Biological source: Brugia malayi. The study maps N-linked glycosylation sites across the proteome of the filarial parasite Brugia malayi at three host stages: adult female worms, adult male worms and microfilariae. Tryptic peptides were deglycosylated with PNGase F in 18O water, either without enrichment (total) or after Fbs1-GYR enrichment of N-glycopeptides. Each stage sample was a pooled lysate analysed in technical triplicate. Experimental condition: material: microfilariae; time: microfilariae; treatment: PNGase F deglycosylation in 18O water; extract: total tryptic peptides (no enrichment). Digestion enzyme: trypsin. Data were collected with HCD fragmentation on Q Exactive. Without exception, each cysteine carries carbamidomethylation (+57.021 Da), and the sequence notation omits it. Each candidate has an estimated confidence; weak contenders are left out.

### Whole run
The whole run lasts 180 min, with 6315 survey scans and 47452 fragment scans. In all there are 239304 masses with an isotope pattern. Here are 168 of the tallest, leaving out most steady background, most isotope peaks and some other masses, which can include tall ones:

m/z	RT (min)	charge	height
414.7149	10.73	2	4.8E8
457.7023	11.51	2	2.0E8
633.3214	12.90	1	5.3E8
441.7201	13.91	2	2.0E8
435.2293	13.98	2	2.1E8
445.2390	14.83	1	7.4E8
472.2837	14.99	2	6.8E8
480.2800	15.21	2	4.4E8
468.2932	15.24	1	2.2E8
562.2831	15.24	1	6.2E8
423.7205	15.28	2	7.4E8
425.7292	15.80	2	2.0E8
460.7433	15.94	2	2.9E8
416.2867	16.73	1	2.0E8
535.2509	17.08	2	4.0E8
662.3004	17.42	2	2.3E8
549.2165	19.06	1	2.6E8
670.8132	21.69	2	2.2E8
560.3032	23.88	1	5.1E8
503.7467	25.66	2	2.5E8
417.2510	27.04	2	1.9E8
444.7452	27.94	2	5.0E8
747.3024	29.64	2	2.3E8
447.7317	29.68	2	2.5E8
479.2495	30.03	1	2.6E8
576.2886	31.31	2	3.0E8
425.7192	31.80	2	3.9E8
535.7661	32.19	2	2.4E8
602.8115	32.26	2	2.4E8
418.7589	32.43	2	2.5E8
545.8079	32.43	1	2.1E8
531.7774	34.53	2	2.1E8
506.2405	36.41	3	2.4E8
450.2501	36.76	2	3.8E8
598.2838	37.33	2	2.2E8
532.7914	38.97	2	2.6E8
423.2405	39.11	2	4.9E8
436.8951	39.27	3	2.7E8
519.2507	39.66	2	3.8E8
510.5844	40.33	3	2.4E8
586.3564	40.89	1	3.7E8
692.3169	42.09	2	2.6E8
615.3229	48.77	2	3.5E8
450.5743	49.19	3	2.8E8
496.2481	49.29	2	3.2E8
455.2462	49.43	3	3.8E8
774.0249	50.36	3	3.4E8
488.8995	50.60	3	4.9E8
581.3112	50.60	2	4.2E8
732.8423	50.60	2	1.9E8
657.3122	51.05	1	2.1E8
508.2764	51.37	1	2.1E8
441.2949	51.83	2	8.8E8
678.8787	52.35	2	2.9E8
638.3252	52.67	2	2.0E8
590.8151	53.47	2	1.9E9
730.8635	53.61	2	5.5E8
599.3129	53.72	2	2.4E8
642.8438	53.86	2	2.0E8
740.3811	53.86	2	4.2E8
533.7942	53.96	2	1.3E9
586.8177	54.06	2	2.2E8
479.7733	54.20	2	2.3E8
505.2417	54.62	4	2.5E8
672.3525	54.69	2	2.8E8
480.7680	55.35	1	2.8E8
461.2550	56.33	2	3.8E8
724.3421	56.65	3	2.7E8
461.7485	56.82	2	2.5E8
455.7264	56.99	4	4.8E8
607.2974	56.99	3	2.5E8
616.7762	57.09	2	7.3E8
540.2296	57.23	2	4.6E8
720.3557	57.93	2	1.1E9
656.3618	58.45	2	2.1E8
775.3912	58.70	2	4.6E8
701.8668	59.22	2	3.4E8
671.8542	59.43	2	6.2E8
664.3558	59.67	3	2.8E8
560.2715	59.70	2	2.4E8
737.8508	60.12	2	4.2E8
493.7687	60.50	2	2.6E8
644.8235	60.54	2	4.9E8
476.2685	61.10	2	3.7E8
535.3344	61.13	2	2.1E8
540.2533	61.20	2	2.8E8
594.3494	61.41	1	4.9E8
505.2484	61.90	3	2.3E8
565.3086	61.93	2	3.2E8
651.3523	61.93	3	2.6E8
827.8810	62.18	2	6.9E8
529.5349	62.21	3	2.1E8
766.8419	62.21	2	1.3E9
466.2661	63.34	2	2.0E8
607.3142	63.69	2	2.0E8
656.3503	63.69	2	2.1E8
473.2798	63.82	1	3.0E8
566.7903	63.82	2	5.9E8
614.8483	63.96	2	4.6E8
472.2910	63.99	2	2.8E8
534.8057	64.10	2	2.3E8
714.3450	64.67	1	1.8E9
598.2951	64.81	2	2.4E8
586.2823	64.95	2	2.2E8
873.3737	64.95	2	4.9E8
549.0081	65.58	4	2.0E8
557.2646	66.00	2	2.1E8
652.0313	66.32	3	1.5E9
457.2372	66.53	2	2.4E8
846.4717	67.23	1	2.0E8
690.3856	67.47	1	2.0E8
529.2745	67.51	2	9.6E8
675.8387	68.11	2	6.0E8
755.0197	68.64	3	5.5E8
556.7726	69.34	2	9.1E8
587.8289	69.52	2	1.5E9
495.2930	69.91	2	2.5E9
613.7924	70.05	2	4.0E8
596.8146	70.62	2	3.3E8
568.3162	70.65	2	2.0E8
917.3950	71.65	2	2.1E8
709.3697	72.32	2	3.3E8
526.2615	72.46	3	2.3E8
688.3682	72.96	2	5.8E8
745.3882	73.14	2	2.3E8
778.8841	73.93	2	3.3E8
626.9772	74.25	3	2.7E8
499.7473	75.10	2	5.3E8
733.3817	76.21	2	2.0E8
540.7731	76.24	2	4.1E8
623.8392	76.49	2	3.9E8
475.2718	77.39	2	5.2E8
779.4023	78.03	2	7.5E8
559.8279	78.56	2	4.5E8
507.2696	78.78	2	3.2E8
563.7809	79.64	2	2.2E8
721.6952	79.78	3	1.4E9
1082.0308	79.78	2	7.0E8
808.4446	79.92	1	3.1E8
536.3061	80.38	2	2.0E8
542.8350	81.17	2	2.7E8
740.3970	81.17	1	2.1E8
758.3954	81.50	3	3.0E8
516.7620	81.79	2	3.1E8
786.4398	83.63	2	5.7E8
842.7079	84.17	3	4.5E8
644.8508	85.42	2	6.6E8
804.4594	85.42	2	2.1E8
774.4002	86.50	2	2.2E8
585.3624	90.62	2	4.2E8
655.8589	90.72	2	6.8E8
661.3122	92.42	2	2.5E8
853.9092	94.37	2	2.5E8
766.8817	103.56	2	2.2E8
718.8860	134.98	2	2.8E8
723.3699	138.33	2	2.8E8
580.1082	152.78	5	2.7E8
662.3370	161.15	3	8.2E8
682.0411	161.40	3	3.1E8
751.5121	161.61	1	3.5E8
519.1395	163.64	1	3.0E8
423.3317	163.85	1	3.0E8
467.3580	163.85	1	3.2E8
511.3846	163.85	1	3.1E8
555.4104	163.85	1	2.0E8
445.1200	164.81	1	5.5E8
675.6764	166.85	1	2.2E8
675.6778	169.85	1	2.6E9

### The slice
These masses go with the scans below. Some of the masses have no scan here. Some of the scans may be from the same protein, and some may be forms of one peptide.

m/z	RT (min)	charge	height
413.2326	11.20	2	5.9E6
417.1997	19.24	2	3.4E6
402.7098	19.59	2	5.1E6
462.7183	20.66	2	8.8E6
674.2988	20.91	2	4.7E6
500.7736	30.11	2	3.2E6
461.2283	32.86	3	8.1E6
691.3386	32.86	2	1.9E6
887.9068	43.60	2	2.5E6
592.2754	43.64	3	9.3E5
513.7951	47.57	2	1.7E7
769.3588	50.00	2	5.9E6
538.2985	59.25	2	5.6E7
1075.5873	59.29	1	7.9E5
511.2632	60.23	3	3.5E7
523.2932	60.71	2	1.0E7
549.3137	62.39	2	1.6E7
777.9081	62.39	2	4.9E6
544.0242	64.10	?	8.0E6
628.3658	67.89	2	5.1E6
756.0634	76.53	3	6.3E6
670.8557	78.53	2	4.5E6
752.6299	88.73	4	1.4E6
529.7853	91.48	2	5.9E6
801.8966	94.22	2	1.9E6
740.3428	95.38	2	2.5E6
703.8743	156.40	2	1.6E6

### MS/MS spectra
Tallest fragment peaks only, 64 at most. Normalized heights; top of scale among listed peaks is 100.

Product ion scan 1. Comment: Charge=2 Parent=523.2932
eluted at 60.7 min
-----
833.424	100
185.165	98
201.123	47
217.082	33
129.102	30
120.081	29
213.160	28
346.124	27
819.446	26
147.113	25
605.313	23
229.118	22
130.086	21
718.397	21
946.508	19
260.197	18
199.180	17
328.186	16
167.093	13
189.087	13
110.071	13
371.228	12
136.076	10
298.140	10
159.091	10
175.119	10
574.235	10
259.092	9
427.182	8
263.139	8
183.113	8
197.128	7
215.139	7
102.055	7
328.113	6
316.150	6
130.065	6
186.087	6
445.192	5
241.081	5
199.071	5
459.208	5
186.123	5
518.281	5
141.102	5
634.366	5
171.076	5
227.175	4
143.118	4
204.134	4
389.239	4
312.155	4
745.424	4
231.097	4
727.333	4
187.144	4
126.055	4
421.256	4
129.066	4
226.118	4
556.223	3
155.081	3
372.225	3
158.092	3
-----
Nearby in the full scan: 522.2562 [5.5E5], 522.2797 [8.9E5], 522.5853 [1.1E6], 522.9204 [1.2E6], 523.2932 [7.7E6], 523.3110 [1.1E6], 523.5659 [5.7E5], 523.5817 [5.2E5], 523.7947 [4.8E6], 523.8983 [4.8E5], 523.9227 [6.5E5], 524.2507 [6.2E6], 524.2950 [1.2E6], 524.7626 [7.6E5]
Labelled peaks: E immonium 102.055 | y(1)-H2O 129.102 | y(1)-NH3 130.086 | y(1) 147.113 | internal-IS-H2O 183.113 | a(2) 185.165 | internal-SE-CO 189.087 | internal-SE-H2O 199.071 | internal-IS 201.123 | b(2) 213.160 | internal-SE 217.082 | internal-LD 229.118 | internal-EE-CO 231.097 | internal-EE-H2O 241.081 | internal-EE 259.092 | y(2) 260.197 | internal-DIS-H2O 298.140 | internal-DIS 316.150 | internal-SEE-H2O 328.113 | b(3) 328.186 | internal-SEE 346.124 | y(3)-H2O 371.228 | y(3) 389.239 | internal-DISE 445.192 | internal-ISEE 459.208 | y(4) 518.281 | y(5) 605.313 | y(6) 718.397 | y(7) 833.424 | y(8) 946.508
Likeliest peptide: VLDISEEIK (almost certain, 99%)

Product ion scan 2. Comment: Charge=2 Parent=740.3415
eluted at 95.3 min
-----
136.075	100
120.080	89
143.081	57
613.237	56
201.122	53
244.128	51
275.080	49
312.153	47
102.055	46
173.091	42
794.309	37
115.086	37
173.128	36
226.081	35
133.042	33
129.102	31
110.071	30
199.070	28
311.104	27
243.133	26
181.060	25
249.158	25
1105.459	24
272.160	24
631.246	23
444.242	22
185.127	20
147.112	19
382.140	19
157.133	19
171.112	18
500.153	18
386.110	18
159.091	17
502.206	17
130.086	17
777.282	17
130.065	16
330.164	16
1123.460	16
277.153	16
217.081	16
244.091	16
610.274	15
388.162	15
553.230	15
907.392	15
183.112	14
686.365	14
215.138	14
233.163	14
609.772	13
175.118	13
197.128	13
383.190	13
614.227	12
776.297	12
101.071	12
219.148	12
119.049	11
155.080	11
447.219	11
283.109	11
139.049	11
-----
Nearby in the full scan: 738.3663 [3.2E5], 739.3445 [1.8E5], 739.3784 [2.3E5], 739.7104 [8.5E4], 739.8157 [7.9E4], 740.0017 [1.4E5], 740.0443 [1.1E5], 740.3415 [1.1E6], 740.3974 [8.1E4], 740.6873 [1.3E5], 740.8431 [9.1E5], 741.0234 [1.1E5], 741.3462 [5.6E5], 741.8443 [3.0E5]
Labelled peaks: none
Likeliest peptide: unidentified

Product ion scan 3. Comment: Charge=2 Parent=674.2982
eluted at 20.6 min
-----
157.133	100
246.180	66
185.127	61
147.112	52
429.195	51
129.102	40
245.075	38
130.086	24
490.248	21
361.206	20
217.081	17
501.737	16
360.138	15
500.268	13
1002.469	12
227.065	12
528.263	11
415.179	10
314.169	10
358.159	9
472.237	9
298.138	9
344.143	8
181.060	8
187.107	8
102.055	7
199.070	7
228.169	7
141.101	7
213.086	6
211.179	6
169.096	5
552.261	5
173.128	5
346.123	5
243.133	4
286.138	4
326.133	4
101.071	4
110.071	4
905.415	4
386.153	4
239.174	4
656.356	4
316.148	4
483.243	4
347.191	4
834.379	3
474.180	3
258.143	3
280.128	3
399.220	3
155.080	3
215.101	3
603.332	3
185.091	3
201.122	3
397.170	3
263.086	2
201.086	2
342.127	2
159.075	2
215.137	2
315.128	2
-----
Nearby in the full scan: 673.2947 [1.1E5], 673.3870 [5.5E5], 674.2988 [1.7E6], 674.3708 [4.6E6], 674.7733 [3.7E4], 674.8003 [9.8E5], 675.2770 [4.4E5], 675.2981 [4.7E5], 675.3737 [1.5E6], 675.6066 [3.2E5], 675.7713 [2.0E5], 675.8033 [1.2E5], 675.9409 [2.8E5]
Labelled peaks: Q immonium 101.071 | E immonium 102.055 | y(1)-H2O 129.102 | y(1)-NH3 130.086 | y(1) 147.112 | a(2) 217.081 | b(2)-H2O 227.065 | b(2) 245.075 | y(2)-H2O 258.143 | internal-PAE-H2O 280.128 | internal-PAE 298.138 | b(3) 346.123 | y(3) 347.191 | y(9)^2 501.737 | y(10)^2 552.261 | y(7) 834.379 | y(8) 905.415 | y(9) 1002.469
Likeliest peptide: DETPAEQTEAEK (almost certain, 99%)

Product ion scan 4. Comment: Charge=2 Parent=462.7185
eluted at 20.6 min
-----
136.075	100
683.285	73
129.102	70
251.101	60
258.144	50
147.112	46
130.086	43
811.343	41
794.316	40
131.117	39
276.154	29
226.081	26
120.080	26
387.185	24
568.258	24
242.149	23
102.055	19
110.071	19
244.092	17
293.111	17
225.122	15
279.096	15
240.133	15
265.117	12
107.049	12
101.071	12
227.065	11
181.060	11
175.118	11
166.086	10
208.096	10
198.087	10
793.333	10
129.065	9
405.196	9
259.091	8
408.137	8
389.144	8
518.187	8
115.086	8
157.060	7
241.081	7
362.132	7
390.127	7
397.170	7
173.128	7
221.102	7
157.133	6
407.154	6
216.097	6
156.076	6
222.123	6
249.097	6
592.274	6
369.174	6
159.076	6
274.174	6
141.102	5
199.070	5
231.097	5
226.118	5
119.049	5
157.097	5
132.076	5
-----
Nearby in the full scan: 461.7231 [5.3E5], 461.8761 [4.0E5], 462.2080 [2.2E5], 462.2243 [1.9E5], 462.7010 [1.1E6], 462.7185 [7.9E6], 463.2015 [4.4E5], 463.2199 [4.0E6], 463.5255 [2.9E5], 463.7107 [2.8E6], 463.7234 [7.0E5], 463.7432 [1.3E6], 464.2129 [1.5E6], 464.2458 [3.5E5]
Labelled peaks: Q immonium 101.071 | E immonium 102.055 | y(1)-H2O 129.102 | y(1)-NH3 130.086 | Y immonium 136.075 | y(1) 147.112 | internal-QD-CO 216.097 | b(2)-NH3 225.122 | internal-EE-CO 231.097 | internal-EE-H2O 241.081 | b(2) 242.149 | internal-QD 244.092 | internal-DY-CO 251.101 | y(2)-H2O 258.144 | internal-EE 259.091 | internal-YE-CO 265.117 | y(2) 276.154 | internal-DY 279.096 | internal-YE 293.111 | y(3)-H2O 387.185 | internal-DYE-H2O 390.127 | y(6)-H2O^2 397.170 | y(3) 405.196 | internal-QDY 407.154 | internal-DYE 408.137 | y(4) 568.258 | y(5) 683.285 | y(6)-H2O 793.333 | y(6)-NH3 794.316 | y(6) 811.343
Likeliest peptide: IQDYEEK (almost certain, 99%)

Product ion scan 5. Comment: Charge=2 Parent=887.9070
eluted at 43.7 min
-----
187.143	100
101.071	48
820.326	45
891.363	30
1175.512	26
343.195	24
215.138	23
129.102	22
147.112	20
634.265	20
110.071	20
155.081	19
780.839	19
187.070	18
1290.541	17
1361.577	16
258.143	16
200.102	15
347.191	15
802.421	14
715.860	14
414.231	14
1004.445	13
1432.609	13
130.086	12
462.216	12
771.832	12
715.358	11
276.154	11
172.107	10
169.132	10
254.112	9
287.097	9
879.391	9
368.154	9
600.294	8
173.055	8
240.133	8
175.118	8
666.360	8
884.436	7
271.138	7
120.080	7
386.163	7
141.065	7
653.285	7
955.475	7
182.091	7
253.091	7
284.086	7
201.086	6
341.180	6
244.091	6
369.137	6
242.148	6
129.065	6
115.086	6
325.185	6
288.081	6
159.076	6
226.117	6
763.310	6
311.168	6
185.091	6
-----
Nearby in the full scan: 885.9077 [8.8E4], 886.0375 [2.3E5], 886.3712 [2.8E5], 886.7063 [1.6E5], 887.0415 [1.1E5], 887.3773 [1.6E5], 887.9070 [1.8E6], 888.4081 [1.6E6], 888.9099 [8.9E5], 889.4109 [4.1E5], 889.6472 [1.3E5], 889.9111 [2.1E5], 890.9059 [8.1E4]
Labelled peaks: Q immonium 101.071 | internal-AG 129.065 | y(1)-H2O 129.102 | y(1)-NH3 130.086 | y(1) 147.112 | internal-AD-CO 159.076 | internal-QA-CO 172.107 | internal-DG 173.055 | internal-AD 187.070 | a(2) 187.143 | internal-QA 200.102 | internal-AE 201.086 | b(2) 215.138 | internal-IQ 242.148 | internal-ADG 244.091 | y(2)-H2O 258.143 | internal-QAA 271.138 | y(2) 276.154 | internal-DGN 287.097 | internal-GDD 288.081 | b(3)-H2O 325.185 | b(3) 343.195 | y(3) 347.191 | internal-QAAD 386.163 | b(4) 414.231 | y(4) 462.216 | b(6) 600.294 | y(6) 634.265 | y(7) 763.310 | y(16)-H2O^2 771.832 | y(16)^2 780.839 | y(8) 820.326 | precursor-NH3^2 879.391 | b(9) 884.436 | y(9) 891.363 | b(10) 955.475 | y(10) 1004.445 | y(12) 1175.512 | y(13) 1290.541 | y(14) 1361.577 | y(15) 1432.609
Likeliest peptide: TIQAADGNLAGEGDDAEK (almost certain, 99%)

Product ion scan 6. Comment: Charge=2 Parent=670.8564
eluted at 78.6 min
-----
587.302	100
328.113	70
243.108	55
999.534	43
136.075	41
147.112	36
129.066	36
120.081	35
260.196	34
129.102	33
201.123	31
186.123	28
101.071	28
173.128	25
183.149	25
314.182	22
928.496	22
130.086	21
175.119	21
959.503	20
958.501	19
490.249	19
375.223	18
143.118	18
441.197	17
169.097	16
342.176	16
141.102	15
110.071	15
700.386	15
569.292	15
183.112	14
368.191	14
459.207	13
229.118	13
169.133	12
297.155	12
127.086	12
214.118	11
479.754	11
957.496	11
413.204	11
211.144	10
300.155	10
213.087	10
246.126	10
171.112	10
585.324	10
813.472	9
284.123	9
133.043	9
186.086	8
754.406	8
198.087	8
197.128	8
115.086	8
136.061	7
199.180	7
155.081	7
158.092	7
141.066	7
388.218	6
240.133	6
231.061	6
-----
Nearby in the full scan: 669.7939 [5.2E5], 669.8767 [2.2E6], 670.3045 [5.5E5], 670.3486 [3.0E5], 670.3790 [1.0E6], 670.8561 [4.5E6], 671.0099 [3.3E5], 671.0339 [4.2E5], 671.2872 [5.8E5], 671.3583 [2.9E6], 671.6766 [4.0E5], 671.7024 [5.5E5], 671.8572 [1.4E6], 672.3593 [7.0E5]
Labelled peaks: a(2) 101.071 | b(2) 129.066 | y(1)-H2O 129.102 | y(1)-NH3 130.086 | y(1) 147.112 | b(3) 243.108 | y(2) 260.196 | internal-ADL 300.155 | a(4) 314.182 | internal-PN(+0.98)D 328.113 | b(4) 342.176 | y(3) 375.223 | internal-LPN(+0.98)D 441.197 | y(4) 490.249 | y(5)-H2O 569.292 | y(5) 587.302 | y(6) 700.386 | b(8) 754.406 | y(7) 813.472 | y(8) 928.496 | y(9) 999.534
Likeliest peptide: GANVADLLPN(+0.98)DIK (almost certain, 99%)

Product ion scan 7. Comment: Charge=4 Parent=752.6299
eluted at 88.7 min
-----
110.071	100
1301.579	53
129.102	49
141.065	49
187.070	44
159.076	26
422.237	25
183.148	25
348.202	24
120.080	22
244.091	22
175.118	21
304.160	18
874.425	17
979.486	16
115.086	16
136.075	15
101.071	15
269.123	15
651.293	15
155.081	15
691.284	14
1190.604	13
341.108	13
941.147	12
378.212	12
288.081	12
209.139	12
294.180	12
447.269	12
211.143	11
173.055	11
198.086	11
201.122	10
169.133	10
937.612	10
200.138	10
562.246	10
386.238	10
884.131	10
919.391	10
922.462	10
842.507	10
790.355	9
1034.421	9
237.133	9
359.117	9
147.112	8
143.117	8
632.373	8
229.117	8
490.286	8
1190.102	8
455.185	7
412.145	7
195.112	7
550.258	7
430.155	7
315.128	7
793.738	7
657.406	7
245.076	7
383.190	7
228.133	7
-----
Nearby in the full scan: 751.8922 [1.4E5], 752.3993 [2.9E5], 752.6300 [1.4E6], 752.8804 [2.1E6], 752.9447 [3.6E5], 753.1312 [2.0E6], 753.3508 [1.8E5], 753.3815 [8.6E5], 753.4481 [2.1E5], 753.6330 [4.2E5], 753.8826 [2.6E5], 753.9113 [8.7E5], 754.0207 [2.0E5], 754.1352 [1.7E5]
Labelled peaks: Q immonium 101.071 | H immonium 110.071 | internal-PG 155.081 | a(2) 159.076 | internal-DG 173.055 | y(1) 175.118 | internal-PI-CO 183.148 | b(2) 187.070 | internal-PP 195.112 | internal-AK 200.138 | internal-ID-CO 201.122 | internal-HV-CO 209.139 | internal-PI 211.143 | internal-VQ 228.133 | internal-ID 229.117 | internal-HV 237.133 | b(3) 244.091 | internal-DE 245.076 | internal-DGD 288.081 | internal-PPV 294.180 | y(2) 304.160 | internal-GDAA 315.128 | b(4)-H2O 341.108 | internal-PLH 348.202 | b(4) 359.117 | internal-PGID 383.190 | b(5)-H2O 412.145 | internal-PPVQ 422.237 | b(5) 430.155 | internal-PLHV 447.269 | y(4) 562.246 | internal-PPVQPI 632.373 | y(11)^2 651.293 | internal-PIPLHV 657.406 | y(5) 691.284 | y(6) 790.355 | y(21)^3 793.738 | y(15)^2 874.425 | y(7) 919.391 | b(10) 922.462 | y(26)^3 941.147 | y(17)^2 979.486 | y(8) 1034.421 | y(21)^2 1190.102 | y(21)^2 13C 1190.604 | y(11) 1301.579
Likeliest peptide: ADGDAAKPPVQPIPLHVPGIDEVEEEER (almost certain, 99%)

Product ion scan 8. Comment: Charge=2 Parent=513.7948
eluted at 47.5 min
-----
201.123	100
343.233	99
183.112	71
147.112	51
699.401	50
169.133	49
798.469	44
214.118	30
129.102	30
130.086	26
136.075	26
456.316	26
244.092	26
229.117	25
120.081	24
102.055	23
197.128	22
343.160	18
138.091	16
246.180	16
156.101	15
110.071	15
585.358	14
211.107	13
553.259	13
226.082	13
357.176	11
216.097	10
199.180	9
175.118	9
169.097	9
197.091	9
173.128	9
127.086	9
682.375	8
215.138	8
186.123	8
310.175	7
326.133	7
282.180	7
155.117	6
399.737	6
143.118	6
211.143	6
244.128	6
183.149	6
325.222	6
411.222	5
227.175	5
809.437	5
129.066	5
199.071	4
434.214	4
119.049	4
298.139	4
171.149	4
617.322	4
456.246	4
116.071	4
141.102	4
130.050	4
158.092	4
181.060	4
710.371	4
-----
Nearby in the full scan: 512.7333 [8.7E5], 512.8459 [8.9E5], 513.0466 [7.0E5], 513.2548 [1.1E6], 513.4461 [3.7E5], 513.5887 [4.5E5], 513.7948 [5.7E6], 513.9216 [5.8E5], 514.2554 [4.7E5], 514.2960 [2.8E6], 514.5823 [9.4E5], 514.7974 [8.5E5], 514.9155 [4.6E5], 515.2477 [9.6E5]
Labelled peaks: a(1) 102.055 | y(1)-H2O 129.102 | y(1)-NH3 130.086 | y(1) 147.112 | internal-PV-CO 169.133 | internal-LP-CO 183.149 | internal-VN-CO 186.123 | internal-PV 197.128 | a(2) 201.123 | b(2)-H2O 211.107 | internal-LP 211.143 | internal-VN 214.118 | internal-NE-CO 216.097 | internal-NE-H2O 226.082 | b(2) 229.117 | internal-NE 244.092 | y(2) 246.180 | b(3)-H2O 310.175 | y(3)-H2O 325.222 | internal-VNE 343.160 | y(3) 343.233 | internal-NEL 357.176 | y(7)^2 399.737 | internal-VNEL 456.246 | y(4) 456.316 | b(5)-H2O 553.259 | y(5) 585.358 | y(6)-NH3 682.375 | y(6) 699.401 | y(7) 798.469
Likeliest peptide: EVVNELPVK (almost certain, 99%)

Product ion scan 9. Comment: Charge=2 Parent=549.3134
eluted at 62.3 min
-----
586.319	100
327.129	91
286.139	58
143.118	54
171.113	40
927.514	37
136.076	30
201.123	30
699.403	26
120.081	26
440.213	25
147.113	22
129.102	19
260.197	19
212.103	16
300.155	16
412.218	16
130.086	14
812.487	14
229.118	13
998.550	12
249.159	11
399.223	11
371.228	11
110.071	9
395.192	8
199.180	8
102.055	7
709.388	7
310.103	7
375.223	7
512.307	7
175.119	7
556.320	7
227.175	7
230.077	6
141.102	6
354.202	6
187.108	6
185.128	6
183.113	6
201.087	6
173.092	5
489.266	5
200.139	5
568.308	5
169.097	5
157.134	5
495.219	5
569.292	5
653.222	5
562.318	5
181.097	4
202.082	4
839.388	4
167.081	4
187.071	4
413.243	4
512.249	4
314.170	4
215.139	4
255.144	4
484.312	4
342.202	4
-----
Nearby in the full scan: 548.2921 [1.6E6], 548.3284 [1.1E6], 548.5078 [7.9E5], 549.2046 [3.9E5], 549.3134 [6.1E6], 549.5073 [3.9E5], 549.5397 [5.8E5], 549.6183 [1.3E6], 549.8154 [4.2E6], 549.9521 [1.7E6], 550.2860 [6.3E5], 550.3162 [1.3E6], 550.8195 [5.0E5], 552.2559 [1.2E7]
Relative to scan 6, the neutral mass is about 243.09 Da lighter. Recurring here: scan 6's y(1), y(2) and y(3).
Labelled peaks: y(1)-H2O 129.102 | y(1)-NH3 130.086 | a(2) 143.118 | y(1) 147.113 | b(2) 171.113 | internal-AD 187.071 | internal-LL-CO 199.180 | internal-DL-CO 201.123 | internal-ND-CO 202.082 | internal-PN 212.103 | internal-LL 227.175 | internal-DL 229.118 | internal-ND 230.077 | y(2) 260.197 | b(3) 286.139 | internal-ADL 300.155 | internal-PND 327.129 | internal-DLL 342.202 | a(4) 371.228 | y(3) 375.223 | b(4) 399.223 | internal-LPND 440.213 | a(5) 484.312 | y(4) 489.266 | b(5) 512.307 | y(5)-H2O 568.308 | y(5)-NH3 569.292 | y(5) 586.319 | y(6) 699.403 | y(7) 812.487 | y(8) 927.514 | y(9) 998.550
Likeliest peptide: VADLLPNDIK (almost certain, 99%)

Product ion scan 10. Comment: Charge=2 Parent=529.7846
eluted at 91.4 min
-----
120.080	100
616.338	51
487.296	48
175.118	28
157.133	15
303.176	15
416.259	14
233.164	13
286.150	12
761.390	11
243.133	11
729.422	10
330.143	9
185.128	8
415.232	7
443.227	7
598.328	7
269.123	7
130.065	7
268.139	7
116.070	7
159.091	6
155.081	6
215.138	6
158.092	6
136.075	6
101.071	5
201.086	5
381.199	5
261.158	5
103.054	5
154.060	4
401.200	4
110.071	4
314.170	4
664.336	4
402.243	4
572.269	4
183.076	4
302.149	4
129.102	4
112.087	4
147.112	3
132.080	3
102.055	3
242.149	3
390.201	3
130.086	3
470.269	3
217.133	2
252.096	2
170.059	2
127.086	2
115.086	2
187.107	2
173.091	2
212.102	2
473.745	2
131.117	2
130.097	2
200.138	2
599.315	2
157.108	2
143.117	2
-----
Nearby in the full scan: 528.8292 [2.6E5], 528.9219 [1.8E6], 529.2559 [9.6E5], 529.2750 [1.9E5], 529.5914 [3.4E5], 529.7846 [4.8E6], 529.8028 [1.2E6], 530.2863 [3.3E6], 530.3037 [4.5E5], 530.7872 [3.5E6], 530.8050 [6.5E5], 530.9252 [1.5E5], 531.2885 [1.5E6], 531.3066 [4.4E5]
Labelled peaks: Q immonium 101.071 | E immonium 102.055 | R-NH3 immonium 112.087 | F immonium 120.080 | a(2) 155.081 | y(1)-H2O 157.108 | internal-AI-CO 157.133 | y(1)-NH3 158.092 | internal-EA-CO 173.091 | y(1) 175.118 | b(2) 183.076 | internal-AI 185.128 | internal-EA 201.086 | internal-LE-CO 215.138 | internal-FL-CO 233.164 | internal-IQ 242.149 | internal-LE 243.133 | internal-FL 261.158 | y(2)-NH3 286.150 | a(3) 302.149 | y(2) 303.176 | internal-LEA 314.170 | b(3) 330.143 | internal-FLE 390.201 | a(4) 415.232 | y(3) 416.259 | b(4) 443.227 | y(4)-NH3 470.269 | y(4) 487.296 | b(5) 572.269 | y(5)-H2O 598.328 | y(5)-NH3 599.315 | y(5) 616.338 | y(6) 729.422
Likeliest peptide: (-17.03)-QAFLEAIQR (almost certain, 99%)

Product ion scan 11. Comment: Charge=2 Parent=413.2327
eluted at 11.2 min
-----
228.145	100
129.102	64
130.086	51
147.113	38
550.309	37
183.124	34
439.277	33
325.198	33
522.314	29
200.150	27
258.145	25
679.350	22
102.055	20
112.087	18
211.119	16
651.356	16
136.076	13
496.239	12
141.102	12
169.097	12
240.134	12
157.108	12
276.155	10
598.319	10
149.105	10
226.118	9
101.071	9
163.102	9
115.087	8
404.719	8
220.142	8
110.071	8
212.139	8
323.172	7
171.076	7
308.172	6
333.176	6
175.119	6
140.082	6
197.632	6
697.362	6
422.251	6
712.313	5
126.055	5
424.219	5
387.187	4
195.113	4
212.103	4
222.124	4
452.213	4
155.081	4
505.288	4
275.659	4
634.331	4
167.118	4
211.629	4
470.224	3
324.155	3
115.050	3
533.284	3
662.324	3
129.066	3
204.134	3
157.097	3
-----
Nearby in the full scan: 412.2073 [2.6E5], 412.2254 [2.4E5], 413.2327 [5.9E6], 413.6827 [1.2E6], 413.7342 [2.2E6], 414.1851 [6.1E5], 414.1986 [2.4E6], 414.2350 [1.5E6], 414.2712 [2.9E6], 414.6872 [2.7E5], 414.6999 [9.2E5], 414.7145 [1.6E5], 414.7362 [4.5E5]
Labelled peaks: Q immonium 101.071 | E immonium 102.055 | R-NH3 immonium 112.087 | y(1)-H2O 129.102 | y(1)-NH3 130.086 | internal-AP-CO 141.102 | y(1) 147.113 | internal-PP-CO 167.118 | internal-AP 169.097 | internal-PP 195.113 | a(2) 200.150 | b(2)-NH3 211.119 | b(4)^2 211.629 | internal-PQ 226.118 | b(2) 228.145 | y(2)-H2O 258.145 | b(5)^2 275.659 | y(2) 276.155 | b(3)-NH3 308.172 | internal-PPQ 323.172 | b(3) 325.198 | y(3)-NH3 387.187 | precursor-NH3^2 404.719 | b(4) 422.251 | internal-PPQE 452.213 | a(5) 522.314 | b(5)-NH3 533.284 | b(5) 550.309 | y(5) 598.319 | a(6) 651.356 | b(6)-NH3 662.324 | b(6) 679.350
Likeliest peptide: RAPPQEK (almost certain, 99%)

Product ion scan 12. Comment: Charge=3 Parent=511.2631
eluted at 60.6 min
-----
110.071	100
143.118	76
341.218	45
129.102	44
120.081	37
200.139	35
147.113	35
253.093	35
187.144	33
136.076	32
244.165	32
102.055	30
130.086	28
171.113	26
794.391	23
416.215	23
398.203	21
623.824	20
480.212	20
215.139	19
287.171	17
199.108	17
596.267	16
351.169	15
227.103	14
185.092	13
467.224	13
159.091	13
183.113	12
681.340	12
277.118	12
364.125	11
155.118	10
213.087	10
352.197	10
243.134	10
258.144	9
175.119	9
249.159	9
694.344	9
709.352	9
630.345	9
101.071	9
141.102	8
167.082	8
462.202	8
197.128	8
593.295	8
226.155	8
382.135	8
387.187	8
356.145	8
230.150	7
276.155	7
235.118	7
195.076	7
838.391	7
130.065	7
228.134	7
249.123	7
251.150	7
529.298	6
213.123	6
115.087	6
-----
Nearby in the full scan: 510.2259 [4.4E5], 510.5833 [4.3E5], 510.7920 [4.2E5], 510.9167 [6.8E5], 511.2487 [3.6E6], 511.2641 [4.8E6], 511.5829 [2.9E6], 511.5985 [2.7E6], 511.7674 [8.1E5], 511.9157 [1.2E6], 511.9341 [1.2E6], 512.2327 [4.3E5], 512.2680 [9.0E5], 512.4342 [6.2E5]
Labelled peaks: E immonium 102.055 | H immonium 110.071 | y(1)-H2O 129.102 | y(1)-NH3 130.086 | a(2) 143.118 | y(1) 147.113 | b(2) 171.113 | y(2)-H2O 226.155 | y(2) 244.165 | a(3) 258.144 | y(3) 341.218 | internal-PEE 356.145 | y(12)^2 623.824 | y(13)^2 681.340
Likeliest peptide: GLDPEEAAASIHPPK (highly likely, 90%)

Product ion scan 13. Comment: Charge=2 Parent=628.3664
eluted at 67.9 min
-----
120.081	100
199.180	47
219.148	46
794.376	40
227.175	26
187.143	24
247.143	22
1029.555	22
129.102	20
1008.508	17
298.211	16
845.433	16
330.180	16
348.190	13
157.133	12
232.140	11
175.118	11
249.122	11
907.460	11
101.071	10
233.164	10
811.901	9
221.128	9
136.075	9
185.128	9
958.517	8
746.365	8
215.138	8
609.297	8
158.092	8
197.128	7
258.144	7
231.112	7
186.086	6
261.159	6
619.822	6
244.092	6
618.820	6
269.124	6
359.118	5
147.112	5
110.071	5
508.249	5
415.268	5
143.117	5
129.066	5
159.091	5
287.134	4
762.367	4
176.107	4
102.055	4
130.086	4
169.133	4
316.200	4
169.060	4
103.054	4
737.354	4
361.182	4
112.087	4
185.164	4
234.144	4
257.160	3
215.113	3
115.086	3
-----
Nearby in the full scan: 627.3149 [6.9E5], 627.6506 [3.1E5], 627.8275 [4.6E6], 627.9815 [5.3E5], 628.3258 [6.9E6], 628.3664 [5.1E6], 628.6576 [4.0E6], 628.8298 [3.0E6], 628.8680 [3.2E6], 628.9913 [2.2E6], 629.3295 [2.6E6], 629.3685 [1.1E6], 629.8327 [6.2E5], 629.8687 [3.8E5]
Labelled peaks: Q immonium 101.071 | y(1)-H2O 129.102 | y(1)-NH3 130.086 | y(1) 147.112 | a(2) 199.180 | b(2) 227.175 | y(2)-H2O 257.160 | y(2)-NH3 258.144 | b(3) 298.211 | internal-DDQ 359.118 | y(6) 746.365 | y(7) 845.433 | y(8) 958.517 | y(9) 1029.555
Likeliest peptide: LIAIVDDQLQK (almost certain, 99%)
Probable second peptide in the scan: VFTIGQTFEGR (2+), giving y(1) 175.118 | y(2) 232.140 | b(2) 247.143 | b(3) 348.190 | y(3) 361.182 | y(4) 508.249 | y(5) 609.297 | y(6) 737.354 | y(7) 794.376 | y(8) 907.460 | y(9) 1008.508

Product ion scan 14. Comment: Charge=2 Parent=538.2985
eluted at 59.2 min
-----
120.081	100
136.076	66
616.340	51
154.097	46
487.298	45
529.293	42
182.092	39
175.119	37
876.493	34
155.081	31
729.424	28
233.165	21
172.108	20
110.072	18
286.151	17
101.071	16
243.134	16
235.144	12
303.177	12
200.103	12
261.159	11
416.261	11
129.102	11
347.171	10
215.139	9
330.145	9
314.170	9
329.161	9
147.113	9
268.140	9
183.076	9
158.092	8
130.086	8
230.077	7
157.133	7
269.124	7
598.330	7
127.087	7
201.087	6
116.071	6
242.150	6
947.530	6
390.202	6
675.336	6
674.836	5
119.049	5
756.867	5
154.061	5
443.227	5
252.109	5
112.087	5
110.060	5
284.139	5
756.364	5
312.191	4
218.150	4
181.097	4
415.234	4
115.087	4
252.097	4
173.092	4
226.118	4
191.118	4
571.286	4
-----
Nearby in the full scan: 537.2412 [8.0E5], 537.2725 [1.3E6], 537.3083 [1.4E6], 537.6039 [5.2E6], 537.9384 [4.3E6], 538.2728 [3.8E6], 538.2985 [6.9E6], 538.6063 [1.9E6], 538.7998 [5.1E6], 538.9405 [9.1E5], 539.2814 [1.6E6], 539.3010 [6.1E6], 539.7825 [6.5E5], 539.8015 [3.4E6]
Relative to scan 10, the neutral mass is about 17.03 Da heavier. Recurring here: that scan's y(1), y(2), y(3), y(4), y(5) and y(6). Moved by the same mass: scan 10's b(2) to 200.103, b(3) to 347.171.
Labelled peaks: a(1) 101.071 | R-NH3 immonium 112.087 | F immonium 120.081 | y(1)-NH3 158.092 | a(2) 172.108 | internal-EA-CO 173.092 | y(1) 175.119 | b(2)-H2O 182.092 | b(2)-NH3 183.076 | b(2) 200.103 | internal-EA 201.087 | internal-LE-CO 215.139 | internal-FL-CO 233.165 | internal-IQ 242.150 | internal-LE 243.134 | internal-FL 261.159 | y(2)-NH3 286.151 | y(2) 303.177 | internal-LEA 314.170 | b(3)-H2O 329.161 | b(3)-NH3 330.145 | b(3) 347.171 | internal-FLE 390.202 | y(3) 416.261 | b(4)-NH3 443.227 | y(4) 487.298 | precursor-H2O^2 529.293 | b(5)-H2O 571.286 | y(5)-H2O 598.330 | y(5) 616.340 | y(6) 729.424 | y(7) 876.493 | y(8) 947.530
Likeliest peptide: QAFLEAIQR (almost certain, 99%)

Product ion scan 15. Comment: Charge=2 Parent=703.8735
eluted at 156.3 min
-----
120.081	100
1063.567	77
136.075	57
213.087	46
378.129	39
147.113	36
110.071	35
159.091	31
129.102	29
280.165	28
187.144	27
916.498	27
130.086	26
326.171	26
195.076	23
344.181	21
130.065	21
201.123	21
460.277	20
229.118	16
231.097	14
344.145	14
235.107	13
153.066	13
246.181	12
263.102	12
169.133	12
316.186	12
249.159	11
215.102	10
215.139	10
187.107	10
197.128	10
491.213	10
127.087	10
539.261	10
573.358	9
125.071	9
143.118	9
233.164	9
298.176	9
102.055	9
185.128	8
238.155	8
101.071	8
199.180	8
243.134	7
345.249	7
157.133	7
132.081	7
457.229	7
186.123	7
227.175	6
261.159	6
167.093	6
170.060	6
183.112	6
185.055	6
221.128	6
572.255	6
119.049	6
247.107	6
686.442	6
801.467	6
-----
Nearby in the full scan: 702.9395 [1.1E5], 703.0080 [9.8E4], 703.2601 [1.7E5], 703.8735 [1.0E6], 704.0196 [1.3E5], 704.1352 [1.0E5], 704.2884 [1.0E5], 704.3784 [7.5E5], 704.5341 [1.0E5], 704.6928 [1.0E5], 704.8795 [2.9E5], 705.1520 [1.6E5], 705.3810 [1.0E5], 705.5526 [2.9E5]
Labelled peaks: a(1) 102.055 | F immonium 120.081 | y(1)-H2O 129.102 | y(1)-NH3 130.086 | y(1) 147.113 | internal-DV-CO 187.107 | internal-TI-CO 187.144 | internal-TI-H2O 197.128 | internal-LI-CO 199.180 | internal-DL-CO 201.123 | b(2)-H2O 213.087 | internal-DV 215.102 | internal-TI 215.139 | internal-LI 227.175 | internal-DL 229.118 | b(2) 231.097 | internal-IF-CO 233.164 | internal-FD-CO 235.107 | y(2) 246.181 | internal-IF 261.159 | internal-FD 263.102 | a(3) 316.186 | b(3)-H2O 326.171 | internal-DDL 344.145 | b(3) 344.181 | y(3) 345.249 | internal-FDD 378.129 | internal-DDLI 457.229 | y(4) 460.277 | internal-IFDD 491.213 | y(5) 573.358 | y(6) 686.442 | y(7) 801.467 | y(8) 916.498 | y(9) 1063.567
Likeliest peptide: (+42.01)-STIFDDLIDVVK (almost certain, 99%)

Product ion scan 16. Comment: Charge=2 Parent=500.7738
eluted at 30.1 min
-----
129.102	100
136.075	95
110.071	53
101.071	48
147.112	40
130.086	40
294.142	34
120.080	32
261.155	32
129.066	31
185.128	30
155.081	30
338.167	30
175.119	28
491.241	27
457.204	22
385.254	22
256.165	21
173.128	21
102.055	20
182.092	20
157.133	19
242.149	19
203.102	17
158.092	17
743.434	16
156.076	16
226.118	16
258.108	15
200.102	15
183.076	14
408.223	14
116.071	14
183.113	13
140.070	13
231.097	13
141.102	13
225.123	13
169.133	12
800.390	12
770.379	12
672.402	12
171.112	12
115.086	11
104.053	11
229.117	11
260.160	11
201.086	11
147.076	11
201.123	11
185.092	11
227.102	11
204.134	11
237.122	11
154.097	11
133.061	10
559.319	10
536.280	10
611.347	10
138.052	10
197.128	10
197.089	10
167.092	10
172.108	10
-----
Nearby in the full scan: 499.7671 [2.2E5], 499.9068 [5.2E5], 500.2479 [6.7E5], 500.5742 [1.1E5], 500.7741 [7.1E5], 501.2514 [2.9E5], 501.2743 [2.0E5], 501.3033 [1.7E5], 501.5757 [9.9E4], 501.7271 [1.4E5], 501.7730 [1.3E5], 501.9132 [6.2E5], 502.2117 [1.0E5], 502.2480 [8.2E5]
Labelled peaks: a(2) 101.071 | E immonium 102.055 | b(2) 129.066 | y(1)-H2O 129.102 | y(1)-NH3 130.086 | y(1) 147.112 | b(3) 258.108 | y(2) 261.155 | y(5) 559.319 | y(6) 672.402 | y(7) 743.434
Likeliest peptide: GAEALAQVNK (almost certain, 99%)

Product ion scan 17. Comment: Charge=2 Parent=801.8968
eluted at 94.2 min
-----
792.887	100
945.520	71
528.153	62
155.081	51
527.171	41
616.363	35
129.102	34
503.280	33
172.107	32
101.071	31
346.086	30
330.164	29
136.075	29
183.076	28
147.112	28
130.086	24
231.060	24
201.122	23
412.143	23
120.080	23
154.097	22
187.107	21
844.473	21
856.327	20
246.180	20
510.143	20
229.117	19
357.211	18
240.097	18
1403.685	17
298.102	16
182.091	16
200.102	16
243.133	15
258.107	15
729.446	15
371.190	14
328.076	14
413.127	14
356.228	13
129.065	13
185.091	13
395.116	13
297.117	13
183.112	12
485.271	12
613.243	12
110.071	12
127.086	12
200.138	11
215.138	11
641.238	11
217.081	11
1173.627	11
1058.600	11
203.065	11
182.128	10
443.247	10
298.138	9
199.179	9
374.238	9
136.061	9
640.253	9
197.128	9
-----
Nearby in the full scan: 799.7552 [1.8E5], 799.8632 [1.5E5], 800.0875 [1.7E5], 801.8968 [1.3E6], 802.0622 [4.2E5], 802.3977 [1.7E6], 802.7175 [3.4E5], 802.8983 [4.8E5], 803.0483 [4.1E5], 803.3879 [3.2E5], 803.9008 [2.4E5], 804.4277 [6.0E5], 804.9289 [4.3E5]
Labelled peaks: a(1) 101.071 | y(1)-H2O 129.102 | y(1)-NH3 130.086 | y(1) 147.112 | a(2) 172.107 | b(2)-H2O 182.091 | b(2)-NH3 183.076 | internal-IT-H2O 197.128 | b(2) 200.102 | internal-DI-CO 201.122 | internal-DD-CO 203.065 | internal-IT 215.138 | internal-TD 217.081 | internal-DI 229.117 | internal-DD 231.060 | internal-EQ-H2O 240.097 | internal-IE 243.133 | y(2) 246.180 | internal-EQ 258.107 | b(3)-H2O 297.117 | b(3)-NH3 298.102 | internal-DIT 330.164 | internal-DDD 346.086 | y(3)-H2O 356.228 | y(3)-NH3 357.211 | internal-IEQ 371.190 | y(3) 374.238 | b(4)-H2O 412.143 | b(4)-NH3 413.127 | internal-ITDI 443.247 | y(4)-H2O 485.271 | y(4) 503.280 | b(5)-H2O 527.171 | b(5)-NH3 528.153 | y(5) 616.363 | b(6)-H2O 640.253 | b(6)-NH3 641.238 | y(6) 729.446 | precursor-H2O^2 792.887 | y(7) 844.473 | b(8)-H2O 856.327 | y(8) 945.520 | y(9) 1058.600 | y(10) 1173.627 | y(12) 1403.685
Likeliest peptide: QADDDITDIIEQVK (almost certain, 99%)

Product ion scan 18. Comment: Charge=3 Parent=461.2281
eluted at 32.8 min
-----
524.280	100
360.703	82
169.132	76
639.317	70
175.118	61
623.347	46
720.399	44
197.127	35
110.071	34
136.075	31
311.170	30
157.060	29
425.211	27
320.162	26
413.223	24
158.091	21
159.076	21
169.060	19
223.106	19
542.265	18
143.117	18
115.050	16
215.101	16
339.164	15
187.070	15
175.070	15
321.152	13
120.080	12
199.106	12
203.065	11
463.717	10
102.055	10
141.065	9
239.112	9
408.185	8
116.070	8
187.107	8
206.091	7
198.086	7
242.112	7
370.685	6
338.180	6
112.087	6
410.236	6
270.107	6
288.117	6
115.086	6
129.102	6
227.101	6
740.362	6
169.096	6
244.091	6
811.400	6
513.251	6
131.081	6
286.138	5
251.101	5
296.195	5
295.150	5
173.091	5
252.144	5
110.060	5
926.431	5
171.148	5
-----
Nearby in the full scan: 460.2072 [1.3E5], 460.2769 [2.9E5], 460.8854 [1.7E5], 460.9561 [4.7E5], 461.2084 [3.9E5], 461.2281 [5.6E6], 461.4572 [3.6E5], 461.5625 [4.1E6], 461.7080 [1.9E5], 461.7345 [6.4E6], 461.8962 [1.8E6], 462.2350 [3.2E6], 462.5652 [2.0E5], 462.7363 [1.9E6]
Labelled peaks: a(1) 102.055 | H immonium 110.071 | R-NH3 immonium 112.087 | y(1)-NH3 158.091 | a(2) 159.076 | b(2)-H2O 169.060 | y(1) 175.118 | b(2) 187.070 | b(3) 244.091 | internal-DAT-H2O 270.107 | internal-VDA 286.138 | internal-DAT 288.117 | y(2)-NH3 295.150 | y(5)^2 320.162 | b(4)-H2O 339.164 | y(6)^2 370.685 | y(3) 413.223 | y(8)^2 463.717 | y(9)^2 513.251 | y(4) 542.265 | y(5) 639.317 | y(6) 740.362 | y(7) 811.400 | y(8) 926.431
Likeliest peptide: EGGLVDATPETHR (almost certain, 99%)
Probable second peptide in the scan: SDPVVSYR (2+), giving b(2) 203.065 | y(2) 338.180 | y(3) 425.211 | y(4) 524.280 | y(5) 623.347 | y(6) 720.399

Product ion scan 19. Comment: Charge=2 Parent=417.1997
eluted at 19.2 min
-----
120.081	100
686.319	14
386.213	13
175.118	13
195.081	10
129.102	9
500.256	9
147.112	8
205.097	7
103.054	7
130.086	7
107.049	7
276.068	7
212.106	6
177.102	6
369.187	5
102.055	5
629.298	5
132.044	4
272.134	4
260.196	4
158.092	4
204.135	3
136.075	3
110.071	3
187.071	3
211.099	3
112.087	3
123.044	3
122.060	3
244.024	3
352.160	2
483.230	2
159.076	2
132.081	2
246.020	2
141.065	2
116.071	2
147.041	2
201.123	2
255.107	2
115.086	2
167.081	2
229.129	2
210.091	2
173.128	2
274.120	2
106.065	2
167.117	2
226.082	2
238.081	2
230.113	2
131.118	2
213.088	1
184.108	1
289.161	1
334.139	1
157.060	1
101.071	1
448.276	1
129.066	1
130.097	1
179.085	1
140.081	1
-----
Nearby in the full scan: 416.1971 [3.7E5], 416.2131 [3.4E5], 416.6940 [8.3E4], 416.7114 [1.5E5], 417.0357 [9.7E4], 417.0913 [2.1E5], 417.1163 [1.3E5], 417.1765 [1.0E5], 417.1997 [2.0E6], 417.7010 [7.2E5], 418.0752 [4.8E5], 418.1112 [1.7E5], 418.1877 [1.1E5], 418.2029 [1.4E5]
Labelled peaks: none
Likeliest peptide: unidentified

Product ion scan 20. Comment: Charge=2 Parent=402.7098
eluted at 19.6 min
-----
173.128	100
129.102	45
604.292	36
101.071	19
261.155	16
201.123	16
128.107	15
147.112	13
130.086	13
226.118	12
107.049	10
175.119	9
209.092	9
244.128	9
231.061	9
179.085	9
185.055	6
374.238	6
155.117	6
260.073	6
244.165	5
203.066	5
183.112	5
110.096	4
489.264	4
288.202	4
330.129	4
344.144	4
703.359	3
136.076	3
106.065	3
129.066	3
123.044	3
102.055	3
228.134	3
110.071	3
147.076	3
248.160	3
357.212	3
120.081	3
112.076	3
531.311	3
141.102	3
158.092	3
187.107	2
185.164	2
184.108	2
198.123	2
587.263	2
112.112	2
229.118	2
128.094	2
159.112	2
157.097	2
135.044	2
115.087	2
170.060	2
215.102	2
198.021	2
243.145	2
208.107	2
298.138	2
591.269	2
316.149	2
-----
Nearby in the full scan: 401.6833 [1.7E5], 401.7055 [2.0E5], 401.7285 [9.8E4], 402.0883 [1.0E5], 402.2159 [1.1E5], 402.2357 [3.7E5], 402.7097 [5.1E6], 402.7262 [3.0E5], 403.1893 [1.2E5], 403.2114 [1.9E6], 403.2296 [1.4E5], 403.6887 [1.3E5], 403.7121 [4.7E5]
Labelled peaks: y(1)-H2O 129.102 | y(1)-NH3 130.086 | y(1) 147.112 | a(2) 173.128 | b(2)-H2O 183.112 | internal-VD-CO 187.107 | b(2) 201.123 | internal-DD-CO 203.066 | internal-VD 215.102 | internal-LN 228.134 | internal-DL 229.118 | internal-DD 231.061 | y(2)-H2O 243.145 | y(2)-NH3 244.128 | y(2) 261.155 | b(3)-H2O 298.138 | b(3) 316.149 | internal-VDD 330.129 | internal-DDL 344.144 | y(3)-NH3 357.212 | y(3) 374.238 | y(4) 489.264 | y(5)-NH3 587.263 | y(5) 604.292 | y(6) 703.359
Likeliest peptide: TVDDLNK (almost certain, 99%)

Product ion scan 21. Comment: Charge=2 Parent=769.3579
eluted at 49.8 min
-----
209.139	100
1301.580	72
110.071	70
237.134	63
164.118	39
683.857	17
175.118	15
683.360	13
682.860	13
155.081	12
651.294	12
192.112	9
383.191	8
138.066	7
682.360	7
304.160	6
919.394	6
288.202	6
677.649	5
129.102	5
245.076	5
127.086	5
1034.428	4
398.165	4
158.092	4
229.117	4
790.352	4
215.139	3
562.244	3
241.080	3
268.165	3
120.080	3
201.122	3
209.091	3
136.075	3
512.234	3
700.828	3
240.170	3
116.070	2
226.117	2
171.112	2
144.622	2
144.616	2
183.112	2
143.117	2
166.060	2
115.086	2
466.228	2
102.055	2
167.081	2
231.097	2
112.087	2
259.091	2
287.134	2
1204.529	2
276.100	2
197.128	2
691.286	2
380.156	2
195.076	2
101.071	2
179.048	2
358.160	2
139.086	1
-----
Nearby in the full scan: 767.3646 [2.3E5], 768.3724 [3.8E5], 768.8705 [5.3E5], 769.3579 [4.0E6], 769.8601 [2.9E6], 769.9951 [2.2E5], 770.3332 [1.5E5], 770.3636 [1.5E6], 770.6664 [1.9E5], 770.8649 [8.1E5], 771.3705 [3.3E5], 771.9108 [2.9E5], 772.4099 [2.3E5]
Against scan 7, this peptide measures about 1469.79 Da lighter. The peaks in common include that scan's y(2), y(4), y(5), y(6), y(7), y(8), y(11) and y(11)^2.
Labelled peaks: E immonium 102.055 | H immonium 110.071 | R-NH3 immonium 112.087 | internal-PG-CO 127.086 | internal-GI-CO 143.117 | internal-PG 155.081 | y(1)-NH3 158.092 | internal-GI 171.112 | y(1) 175.118 | internal-VP 197.128 | internal-ID-CO 201.122 | a(2) 209.139 | internal-ID 229.117 | internal-EE-CO 231.097 | b(2) 237.134 | internal-EE-H2O 241.080 | internal-DE 245.076 | internal-EE 259.091 | internal-PGI 268.165 | y(2)-NH3 287.134 | y(2) 304.160 | internal-IDE 358.160 | internal-PGID 383.191 | internal-PGIDE 512.234 | y(4) 562.244 | y(11)^2 651.294 | y(5) 691.286 | y(12)^2 700.828 | y(6) 790.352 | y(7) 919.394 | y(8) 1034.428 | y(10) 1204.529 | y(11) 1301.580
Likeliest peptide: HVPGIDEVEEEER (almost certain, 99%)

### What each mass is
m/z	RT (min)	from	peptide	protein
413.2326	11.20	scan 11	RAPPQEK	bma-tnt-2.1
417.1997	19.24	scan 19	unlabelled	-
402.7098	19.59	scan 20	TVDDLNK	Bma-atp-4
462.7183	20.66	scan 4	IQDYEEK	bma-tnt-2.1
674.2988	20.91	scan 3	DETPAEQTEAEK	bma-tnt-2.1
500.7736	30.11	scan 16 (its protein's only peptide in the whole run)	GAEALAQVNK	Bma-mca-2 (rests on one peptide)
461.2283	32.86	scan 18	EGGLVDATPETHR	Bma-atp-4
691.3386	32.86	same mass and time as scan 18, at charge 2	EGGLVDATPETHR	Bma-atp-4
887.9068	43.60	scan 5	TIQAADGNLAGEGDDAEK	bma-tnt-2.1
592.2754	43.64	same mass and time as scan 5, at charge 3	TIQAADGNLAGEGDDAEK	bma-tnt-2.1
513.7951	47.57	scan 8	EVVNELPVK	Bma-atp-4
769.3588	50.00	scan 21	HVPGIDEVEEEER	bma-tnt-2.1
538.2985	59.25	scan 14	QAFLEAIQR	bma-tnt-2.1
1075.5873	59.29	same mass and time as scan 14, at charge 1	QAFLEAIQR	bma-tnt-2.1
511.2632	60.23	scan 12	GLDPEEAAASIHPPK	bma-tnt-2.1
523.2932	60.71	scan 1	VLDISEEIK	Bm405
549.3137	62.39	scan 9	VADLLPNDIK	bma-tnt-2.1
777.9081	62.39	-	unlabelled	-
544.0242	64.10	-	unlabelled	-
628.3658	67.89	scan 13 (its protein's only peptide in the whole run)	LIAIVDDQLQK	Bma-ogt-1 (rests on one peptide)
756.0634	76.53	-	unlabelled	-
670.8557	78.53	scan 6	GANVADLLPN(+0.98)DIK	bma-tnt-2.1
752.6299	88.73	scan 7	ADGDAAKPPVQPIPLHVPGIDEVEEEER	bma-tnt-2.1
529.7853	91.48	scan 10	(-17.03)-QAFLEAIQR	bma-tnt-2.1
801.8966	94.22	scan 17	QADDDITDIIEQVK	Bm405
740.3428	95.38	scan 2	unlabelled	-
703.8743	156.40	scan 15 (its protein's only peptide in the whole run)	(+42.01)-STIFDDLIDVVK	Bm8894 (A0A0H5S395) (rests on one peptide)

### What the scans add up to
- Scans 1 and 17: 2 peptides of Bm405, isoform a (Bm405, A0A1I9G1F8). These scans cover residues 639-647 and 723-736 of its 790 residues.
- Scans 3, 4, 5, 6, 7, 9, 10, 11, 12, 14 and 21: 10 peptides of Bm4284, isoform b (bma-tnt-2.1, A0A0H5S7W2). These scans cover residues 53-71, 88-94, 212-220, 222-234, 284-298 and 369-414 of its 448 residues.
- Scans 8, 18 and 20: 3 peptides of ATP synthase-coupling factor 6, mitochondrial (Bma-atp-4, A0A0J9XN77). These scans cover residues 73-85, 104-112 and 131-137 of its 169 residues.